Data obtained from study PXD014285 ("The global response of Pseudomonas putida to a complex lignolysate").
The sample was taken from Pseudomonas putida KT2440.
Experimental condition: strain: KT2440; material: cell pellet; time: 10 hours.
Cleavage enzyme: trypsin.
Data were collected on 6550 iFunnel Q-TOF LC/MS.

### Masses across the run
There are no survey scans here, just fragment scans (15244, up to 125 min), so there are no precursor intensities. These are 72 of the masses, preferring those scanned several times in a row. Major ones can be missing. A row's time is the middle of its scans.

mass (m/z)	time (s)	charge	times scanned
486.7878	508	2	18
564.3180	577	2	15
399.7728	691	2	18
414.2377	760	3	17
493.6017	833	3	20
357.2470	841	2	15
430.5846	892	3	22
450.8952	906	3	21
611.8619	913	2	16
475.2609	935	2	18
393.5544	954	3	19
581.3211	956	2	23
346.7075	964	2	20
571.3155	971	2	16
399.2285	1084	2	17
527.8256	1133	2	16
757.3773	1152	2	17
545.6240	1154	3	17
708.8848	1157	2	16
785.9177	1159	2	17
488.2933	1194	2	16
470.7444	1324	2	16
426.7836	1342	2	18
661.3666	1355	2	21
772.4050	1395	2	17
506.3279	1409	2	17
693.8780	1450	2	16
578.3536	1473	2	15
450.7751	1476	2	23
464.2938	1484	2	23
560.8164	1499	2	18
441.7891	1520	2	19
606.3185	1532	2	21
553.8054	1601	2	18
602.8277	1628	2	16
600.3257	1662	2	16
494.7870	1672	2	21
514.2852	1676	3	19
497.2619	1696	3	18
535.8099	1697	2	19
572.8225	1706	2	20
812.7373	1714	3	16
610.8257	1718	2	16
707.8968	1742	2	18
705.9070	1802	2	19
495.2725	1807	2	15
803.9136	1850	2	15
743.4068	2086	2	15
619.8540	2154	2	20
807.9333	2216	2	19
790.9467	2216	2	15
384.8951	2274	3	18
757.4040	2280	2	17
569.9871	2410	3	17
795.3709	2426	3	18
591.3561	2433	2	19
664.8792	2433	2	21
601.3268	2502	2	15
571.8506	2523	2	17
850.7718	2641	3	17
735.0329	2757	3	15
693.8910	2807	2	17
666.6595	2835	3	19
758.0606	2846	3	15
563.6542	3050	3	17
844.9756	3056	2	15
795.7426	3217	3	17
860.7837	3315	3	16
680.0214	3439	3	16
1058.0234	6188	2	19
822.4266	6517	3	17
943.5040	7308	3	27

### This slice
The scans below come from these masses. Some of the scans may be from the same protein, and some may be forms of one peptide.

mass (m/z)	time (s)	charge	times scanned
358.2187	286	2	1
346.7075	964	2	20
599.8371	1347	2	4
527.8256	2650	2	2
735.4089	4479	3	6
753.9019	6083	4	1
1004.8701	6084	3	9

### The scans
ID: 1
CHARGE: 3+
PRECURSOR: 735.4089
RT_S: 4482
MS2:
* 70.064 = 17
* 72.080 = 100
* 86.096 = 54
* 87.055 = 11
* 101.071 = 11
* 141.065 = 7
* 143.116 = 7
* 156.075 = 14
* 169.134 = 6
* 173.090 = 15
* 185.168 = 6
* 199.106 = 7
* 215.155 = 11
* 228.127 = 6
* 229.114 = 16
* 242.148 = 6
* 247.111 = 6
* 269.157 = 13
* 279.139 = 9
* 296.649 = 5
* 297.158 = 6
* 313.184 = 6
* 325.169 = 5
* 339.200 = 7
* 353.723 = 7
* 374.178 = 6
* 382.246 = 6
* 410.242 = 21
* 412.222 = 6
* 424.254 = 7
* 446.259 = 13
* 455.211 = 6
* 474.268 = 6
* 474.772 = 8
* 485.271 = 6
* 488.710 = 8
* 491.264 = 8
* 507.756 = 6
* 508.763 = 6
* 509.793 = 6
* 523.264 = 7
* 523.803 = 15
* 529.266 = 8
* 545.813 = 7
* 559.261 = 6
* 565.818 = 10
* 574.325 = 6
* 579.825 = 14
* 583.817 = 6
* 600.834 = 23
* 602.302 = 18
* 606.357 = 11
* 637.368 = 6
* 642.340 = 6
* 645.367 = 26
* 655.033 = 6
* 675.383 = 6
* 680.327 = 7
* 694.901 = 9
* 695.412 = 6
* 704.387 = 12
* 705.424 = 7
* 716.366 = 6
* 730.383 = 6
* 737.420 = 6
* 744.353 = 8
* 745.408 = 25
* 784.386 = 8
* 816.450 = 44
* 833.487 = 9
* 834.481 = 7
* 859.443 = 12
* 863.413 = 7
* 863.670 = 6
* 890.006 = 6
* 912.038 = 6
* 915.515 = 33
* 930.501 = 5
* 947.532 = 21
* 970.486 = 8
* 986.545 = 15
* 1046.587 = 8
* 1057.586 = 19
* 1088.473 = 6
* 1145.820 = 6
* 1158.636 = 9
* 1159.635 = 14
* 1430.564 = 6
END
Annotated peaks:
y4: 446.259
y7: 745.408
y8: 816.450
y9: 915.515
y10: 986.545
y11: 1057.586
y12: 1158.636
y12(2+): 579.825
b3: 297.158
b4: 410.242
b6: 606.357
b7: 705.424
b8: 833.487
b9: 947.532
b10: 1046.587
y10-NH3(2+): 485.271
b9-NH3: 930.501
a3: 269.157
a4: 382.246
int TA: 173.090
int QI: 242.148
int AAVA: 313.184
int PQI: 339.200
int PVVQ: 424.254
int PVVQNV: 637.368
immonium P: 70.064
immonium V: 72.080
immonium L/I: 86.096
immonium N: 87.055
immonium Q: 101.071
Proposed sequence: APQIPVVQNVTAAVAADLDALK, probability 99%

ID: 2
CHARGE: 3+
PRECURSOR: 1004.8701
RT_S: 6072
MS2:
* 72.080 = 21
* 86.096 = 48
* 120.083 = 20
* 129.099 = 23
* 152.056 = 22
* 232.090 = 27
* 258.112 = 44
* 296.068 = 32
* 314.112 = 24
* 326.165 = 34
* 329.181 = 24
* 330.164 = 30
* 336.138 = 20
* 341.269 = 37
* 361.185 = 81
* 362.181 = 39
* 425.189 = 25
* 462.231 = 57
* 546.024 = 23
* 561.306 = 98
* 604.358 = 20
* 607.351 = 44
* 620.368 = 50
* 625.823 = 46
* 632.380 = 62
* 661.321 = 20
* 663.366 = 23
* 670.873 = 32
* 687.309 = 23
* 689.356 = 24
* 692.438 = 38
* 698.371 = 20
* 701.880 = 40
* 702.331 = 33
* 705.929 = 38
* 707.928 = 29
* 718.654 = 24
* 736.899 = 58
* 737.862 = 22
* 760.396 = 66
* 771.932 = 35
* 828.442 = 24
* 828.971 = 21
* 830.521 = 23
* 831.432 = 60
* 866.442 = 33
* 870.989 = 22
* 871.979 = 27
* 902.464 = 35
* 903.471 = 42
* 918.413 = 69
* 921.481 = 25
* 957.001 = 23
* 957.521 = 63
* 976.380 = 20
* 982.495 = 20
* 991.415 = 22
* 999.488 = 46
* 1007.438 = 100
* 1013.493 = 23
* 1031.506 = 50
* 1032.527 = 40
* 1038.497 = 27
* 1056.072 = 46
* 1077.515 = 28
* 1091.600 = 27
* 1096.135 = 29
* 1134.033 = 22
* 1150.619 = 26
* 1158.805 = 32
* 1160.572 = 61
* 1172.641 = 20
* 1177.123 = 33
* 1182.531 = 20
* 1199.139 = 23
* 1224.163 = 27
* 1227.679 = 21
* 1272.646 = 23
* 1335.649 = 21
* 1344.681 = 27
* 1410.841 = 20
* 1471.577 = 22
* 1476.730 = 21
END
Annotated peaks:
y3: 361.185
y4: 462.231
y5: 561.306
y6: 689.356
y7: 760.396
y8: 831.432
y9: 902.464
y10: 1031.506
y12: 1272.646
y14(2+): 737.862
b6: 620.368
b8: 830.521
b14: 1410.841
y10-H2O: 1013.493
y19-NH3(2+): 999.488
int QVT: 329.181
int PPNIPI: 632.380
immonium V: 72.080
immonium L/I: 86.096
Proposed sequence: VVPPNIPIPALAEVQMALQEAAAQVTGER, probability 90%

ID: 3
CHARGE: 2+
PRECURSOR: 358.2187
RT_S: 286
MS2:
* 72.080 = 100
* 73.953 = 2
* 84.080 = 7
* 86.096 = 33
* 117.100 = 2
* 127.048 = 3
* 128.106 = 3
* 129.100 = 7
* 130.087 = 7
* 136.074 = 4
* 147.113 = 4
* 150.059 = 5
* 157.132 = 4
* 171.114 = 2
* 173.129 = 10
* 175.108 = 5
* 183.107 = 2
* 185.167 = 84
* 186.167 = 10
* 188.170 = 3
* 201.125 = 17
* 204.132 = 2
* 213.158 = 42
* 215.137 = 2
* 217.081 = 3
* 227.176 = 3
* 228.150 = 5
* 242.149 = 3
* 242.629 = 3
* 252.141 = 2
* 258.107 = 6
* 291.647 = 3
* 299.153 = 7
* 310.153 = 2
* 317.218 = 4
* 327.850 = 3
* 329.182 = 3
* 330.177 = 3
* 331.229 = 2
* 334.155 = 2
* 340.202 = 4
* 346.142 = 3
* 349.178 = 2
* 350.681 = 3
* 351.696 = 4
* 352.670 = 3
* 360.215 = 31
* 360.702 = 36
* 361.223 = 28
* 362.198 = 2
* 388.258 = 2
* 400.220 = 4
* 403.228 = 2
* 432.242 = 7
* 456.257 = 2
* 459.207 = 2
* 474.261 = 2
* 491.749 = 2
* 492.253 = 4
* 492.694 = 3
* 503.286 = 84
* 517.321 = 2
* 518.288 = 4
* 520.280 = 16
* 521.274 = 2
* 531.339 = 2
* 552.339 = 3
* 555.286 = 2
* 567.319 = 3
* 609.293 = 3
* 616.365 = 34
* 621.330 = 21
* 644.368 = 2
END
Annotated peaks:
y1: 147.113
y4: 432.242
y5: 503.286
y5(2+): 252.141
y6: 616.365
b2: 213.158
y1-H2O: 129.100
y1-NH3: 130.087
a2: 185.167
int LAG: 242.149
int AGE: 258.107
immonium V: 72.080
immonium K-NH3: 84.080
immonium L/I: 86.096
Proposed sequence: VLAGEVK, probability 50%; alternatively VLIGEGK, probability 5%

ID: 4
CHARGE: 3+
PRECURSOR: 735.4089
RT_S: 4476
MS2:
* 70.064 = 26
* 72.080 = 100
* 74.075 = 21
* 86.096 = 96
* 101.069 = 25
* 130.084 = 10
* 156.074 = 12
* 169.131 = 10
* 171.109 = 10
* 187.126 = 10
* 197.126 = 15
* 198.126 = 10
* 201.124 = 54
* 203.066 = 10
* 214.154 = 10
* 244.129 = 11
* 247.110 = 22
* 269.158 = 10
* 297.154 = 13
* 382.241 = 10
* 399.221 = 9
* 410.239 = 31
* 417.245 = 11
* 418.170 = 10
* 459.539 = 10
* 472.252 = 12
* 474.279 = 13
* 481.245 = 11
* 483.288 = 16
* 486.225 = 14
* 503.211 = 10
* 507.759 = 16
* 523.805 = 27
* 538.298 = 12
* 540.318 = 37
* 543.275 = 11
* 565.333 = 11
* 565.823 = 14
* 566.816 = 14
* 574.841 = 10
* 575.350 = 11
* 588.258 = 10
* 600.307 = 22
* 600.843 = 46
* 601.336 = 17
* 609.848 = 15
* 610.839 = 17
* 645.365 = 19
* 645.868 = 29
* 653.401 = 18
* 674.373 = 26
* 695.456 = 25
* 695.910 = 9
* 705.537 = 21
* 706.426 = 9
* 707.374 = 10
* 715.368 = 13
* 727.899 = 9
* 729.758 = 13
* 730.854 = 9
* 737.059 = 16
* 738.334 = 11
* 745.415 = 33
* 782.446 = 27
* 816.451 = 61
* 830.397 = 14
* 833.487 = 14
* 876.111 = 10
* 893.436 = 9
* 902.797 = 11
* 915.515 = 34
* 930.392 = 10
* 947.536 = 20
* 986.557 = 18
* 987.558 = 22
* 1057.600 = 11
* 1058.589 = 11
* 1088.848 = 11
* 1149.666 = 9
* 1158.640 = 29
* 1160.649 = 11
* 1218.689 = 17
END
The same precursor as scan 1 and at about the same time. Recurring here: scan 1's b8, b9, y7, y8, y9, y10, y11 and y12.
Annotated peaks:
y6: 674.373
y7: 745.415
y8: 816.451
y9: 915.515
y10: 986.557
y11: 1057.600
y12: 1158.640
b3: 297.154
b4: 410.239
b8: 833.487
b9: 947.536
b12: 1218.689
y1-NH3: 130.084
y21-NH3(2+): 1058.589
a3: 269.158
int TAA: 244.129
int PVVQN: 538.298
immonium P: 70.064
immonium V: 72.080
immonium L/I: 86.096
y10 13C: 987.558
Proposed sequence: APQIPVVQNVTAAVAADLDALK, probability 99%

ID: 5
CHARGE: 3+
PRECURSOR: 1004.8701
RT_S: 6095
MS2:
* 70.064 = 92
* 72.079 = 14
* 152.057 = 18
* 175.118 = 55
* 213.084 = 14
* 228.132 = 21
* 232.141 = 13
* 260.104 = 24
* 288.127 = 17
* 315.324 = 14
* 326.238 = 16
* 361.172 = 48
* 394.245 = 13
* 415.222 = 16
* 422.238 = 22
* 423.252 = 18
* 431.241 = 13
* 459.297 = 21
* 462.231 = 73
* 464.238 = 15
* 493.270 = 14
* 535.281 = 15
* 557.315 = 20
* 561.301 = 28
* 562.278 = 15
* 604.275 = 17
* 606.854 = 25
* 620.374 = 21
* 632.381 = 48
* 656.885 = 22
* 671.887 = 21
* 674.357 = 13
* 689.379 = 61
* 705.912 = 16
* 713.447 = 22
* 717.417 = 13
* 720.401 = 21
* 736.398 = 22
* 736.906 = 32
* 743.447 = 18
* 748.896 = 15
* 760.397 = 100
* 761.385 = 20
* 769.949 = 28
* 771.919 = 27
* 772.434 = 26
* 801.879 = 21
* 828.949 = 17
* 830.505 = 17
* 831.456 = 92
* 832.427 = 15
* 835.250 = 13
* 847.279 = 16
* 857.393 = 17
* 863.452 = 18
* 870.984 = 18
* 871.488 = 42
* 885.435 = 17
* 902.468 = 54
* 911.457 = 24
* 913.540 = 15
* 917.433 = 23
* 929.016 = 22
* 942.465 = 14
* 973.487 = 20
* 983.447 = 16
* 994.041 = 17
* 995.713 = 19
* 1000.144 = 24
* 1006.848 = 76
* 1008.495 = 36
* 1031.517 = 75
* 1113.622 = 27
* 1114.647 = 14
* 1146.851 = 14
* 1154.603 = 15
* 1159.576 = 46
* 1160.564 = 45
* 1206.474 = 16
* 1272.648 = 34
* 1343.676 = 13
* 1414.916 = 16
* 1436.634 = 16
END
Same precursor as scan 2 and at about the same time. The peaks in common include that scan's b6, b8, y4, y5, y7, y9, y10 and y12.
Annotated peaks:
y1: 175.118
y4: 462.231
y5: 561.301
y7: 760.397
y9: 902.468
y10: 1031.517
y11: 1159.576
y12: 1272.648
y13: 1343.676
b6: 620.374
b7: 717.417
b8: 830.505
y9-NH3: 885.435
y18-H2O(2+): 942.465
int PPNI: 422.238
immonium P: 70.064
immonium V: 72.079
Proposed sequence: VVPPNIPIPALAEVQMALQEAAAQVTGER, probability 90%

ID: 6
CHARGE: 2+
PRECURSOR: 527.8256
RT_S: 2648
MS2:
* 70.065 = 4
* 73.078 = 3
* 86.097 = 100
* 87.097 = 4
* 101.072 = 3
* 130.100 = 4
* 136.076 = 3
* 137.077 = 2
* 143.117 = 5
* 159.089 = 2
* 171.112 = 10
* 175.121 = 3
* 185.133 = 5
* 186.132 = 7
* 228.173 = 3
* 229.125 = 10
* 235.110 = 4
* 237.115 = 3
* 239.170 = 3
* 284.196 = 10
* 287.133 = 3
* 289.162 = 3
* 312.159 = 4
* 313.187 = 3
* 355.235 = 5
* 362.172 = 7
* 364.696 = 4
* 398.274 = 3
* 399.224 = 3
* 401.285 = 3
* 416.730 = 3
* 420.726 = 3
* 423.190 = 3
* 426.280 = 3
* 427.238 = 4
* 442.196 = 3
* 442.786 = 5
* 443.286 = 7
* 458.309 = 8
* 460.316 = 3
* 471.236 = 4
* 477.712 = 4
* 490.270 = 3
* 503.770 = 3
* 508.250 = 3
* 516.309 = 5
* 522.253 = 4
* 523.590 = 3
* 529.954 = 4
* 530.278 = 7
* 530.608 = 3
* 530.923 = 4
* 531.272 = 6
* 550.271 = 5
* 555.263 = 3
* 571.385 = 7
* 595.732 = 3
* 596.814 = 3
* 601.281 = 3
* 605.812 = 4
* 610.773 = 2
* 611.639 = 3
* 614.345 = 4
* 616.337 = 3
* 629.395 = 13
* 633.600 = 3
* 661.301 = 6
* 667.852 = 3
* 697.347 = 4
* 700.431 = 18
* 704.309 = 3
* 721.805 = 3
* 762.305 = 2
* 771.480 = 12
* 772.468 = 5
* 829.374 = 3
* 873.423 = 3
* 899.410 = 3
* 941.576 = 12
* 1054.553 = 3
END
Annotated peaks:
y1: 175.121
y3: 401.285
y4: 516.309
y5: 629.395
y6: 700.431
y7: 771.480
y8(2+): 442.786
y9: 941.576
b2: 171.112
b3: 284.196
b4: 355.235
a2: 143.117
int GIAA: 313.187
immonium L/I: 86.097
Proposed sequence: IGIAALDLLR, probability 90%

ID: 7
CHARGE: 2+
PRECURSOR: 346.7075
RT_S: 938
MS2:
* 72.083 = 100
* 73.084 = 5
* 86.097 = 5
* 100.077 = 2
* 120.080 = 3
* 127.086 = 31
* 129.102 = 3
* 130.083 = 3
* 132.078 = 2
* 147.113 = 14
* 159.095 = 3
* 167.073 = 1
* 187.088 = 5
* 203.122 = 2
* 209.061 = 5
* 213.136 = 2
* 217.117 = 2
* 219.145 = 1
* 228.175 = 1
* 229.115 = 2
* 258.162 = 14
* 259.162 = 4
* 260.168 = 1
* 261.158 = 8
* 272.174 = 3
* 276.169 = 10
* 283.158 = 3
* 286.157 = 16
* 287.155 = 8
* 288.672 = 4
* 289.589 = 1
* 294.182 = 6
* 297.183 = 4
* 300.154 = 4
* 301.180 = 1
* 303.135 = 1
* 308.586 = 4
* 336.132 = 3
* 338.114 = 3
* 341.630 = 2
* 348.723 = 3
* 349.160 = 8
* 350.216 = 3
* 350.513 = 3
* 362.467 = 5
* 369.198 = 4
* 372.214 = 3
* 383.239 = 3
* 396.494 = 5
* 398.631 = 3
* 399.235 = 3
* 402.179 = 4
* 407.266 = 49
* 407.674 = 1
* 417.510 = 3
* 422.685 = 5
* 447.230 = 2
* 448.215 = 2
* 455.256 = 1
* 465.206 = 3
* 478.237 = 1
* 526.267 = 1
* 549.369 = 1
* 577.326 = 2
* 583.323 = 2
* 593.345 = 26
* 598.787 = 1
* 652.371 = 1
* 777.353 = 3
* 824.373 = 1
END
Annotated peaks: -
Proposed sequence: not identified

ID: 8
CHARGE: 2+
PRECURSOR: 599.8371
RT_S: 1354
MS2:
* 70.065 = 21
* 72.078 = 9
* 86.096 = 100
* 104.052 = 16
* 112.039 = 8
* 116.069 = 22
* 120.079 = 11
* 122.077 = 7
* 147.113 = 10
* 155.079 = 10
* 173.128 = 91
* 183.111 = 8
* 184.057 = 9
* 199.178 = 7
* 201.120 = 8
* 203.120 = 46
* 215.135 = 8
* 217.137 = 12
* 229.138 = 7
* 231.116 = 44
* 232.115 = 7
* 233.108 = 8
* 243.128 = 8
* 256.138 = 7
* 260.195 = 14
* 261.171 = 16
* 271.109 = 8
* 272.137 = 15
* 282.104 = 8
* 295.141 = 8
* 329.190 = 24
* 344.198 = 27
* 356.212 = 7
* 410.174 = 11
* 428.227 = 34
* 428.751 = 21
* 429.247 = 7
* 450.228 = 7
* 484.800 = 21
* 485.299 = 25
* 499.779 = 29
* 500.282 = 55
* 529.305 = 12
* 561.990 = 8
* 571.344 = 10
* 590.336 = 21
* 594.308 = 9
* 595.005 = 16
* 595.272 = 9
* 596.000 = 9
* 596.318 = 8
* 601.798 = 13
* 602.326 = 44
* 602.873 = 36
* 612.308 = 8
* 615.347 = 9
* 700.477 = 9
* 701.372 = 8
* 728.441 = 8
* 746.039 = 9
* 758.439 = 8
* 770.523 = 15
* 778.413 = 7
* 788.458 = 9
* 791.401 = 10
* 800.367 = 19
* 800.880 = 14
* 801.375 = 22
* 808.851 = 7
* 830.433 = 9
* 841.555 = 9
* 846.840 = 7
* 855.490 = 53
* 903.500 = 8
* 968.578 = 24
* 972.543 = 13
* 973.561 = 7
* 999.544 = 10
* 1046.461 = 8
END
Annotated peaks:
y1: 147.113
y7: 758.439
y8: 855.490
y9: 968.578
b2: 231.116
b3: 344.198
b6: 612.308
b6-H2O: 594.308
a2: 203.120
immonium P: 70.065
immonium V: 72.078
immonium L/I: 86.096
immonium M: 104.052
Proposed sequence: MVLPGNVVIEK, probability 90%

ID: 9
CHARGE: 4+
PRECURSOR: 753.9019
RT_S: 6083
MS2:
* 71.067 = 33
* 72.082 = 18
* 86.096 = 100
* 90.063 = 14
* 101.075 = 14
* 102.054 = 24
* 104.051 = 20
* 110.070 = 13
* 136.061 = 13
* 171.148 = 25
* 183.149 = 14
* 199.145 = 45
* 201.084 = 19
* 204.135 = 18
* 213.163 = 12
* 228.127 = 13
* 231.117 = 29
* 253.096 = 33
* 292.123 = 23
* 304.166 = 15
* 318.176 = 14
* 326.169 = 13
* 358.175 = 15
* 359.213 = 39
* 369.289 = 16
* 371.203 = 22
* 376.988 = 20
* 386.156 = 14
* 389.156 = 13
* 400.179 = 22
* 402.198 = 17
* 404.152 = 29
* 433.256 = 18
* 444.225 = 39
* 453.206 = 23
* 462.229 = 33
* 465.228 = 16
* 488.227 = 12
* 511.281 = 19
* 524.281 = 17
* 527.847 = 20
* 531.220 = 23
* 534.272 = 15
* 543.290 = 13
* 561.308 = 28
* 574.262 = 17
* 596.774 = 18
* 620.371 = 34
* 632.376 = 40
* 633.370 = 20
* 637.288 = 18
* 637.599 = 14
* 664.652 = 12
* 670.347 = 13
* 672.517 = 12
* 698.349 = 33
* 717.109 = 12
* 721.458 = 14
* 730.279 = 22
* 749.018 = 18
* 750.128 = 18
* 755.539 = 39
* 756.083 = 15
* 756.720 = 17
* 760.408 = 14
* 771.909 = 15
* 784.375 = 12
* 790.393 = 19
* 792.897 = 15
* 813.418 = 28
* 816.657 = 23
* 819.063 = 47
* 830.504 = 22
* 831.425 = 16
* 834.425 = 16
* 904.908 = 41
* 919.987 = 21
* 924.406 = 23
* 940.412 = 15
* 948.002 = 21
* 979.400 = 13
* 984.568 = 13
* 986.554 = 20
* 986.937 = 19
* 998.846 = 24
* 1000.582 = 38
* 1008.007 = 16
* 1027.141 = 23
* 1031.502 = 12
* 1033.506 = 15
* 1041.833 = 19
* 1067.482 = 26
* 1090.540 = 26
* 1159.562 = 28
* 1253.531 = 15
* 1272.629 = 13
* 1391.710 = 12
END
The same neutral mass as scan 2, at another charge and at about the same time. The peaks in common include that scan's b6, b8, y4, y8, y10 and y12.
Annotated peaks:
y2: 304.166
y4: 462.229
y8: 831.425
y10: 1031.502
y11: 1159.562
y12: 1272.629
y19(2+): 1008.007
b2: 199.145
b6: 620.371
b8: 830.504
y4-H2O: 444.225
y5-H2O: 543.290
y8-H2O: 813.418
y15-H2O(2+): 792.897
a2: 171.148
int QEAA: 400.179
int PPNIPI: 632.376
immonium V: 72.082
immonium L/I: 86.096
immonium E: 102.054
immonium M: 104.051
Proposed sequence: VVPPNIPIPALAEVQMALQEAAAQVTGER, probability 90%

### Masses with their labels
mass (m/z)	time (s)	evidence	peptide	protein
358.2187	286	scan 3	VLAGEVK (only a guess)	-
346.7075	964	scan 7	unlabelled	-
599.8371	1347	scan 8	MVLPGNVVIEK	amn
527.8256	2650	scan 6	IGIAALDLLR	amn
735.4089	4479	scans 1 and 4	APQIPVVQNVTAAVAADLDALK	fabD
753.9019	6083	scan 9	VVPPNIPIPALAEVQMALQEAAAQVTGER	amn
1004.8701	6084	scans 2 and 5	VVPPNIPIPALAEVQMALQEAAAQVTGER	amn

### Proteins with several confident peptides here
- Scans 2, 5, 6, 8 and 9: 3 peptides of AMP nucleosidase (amn, Q88DP5). These scans cover residues 232-242, 337-365 and 458-467 of its 487 residues.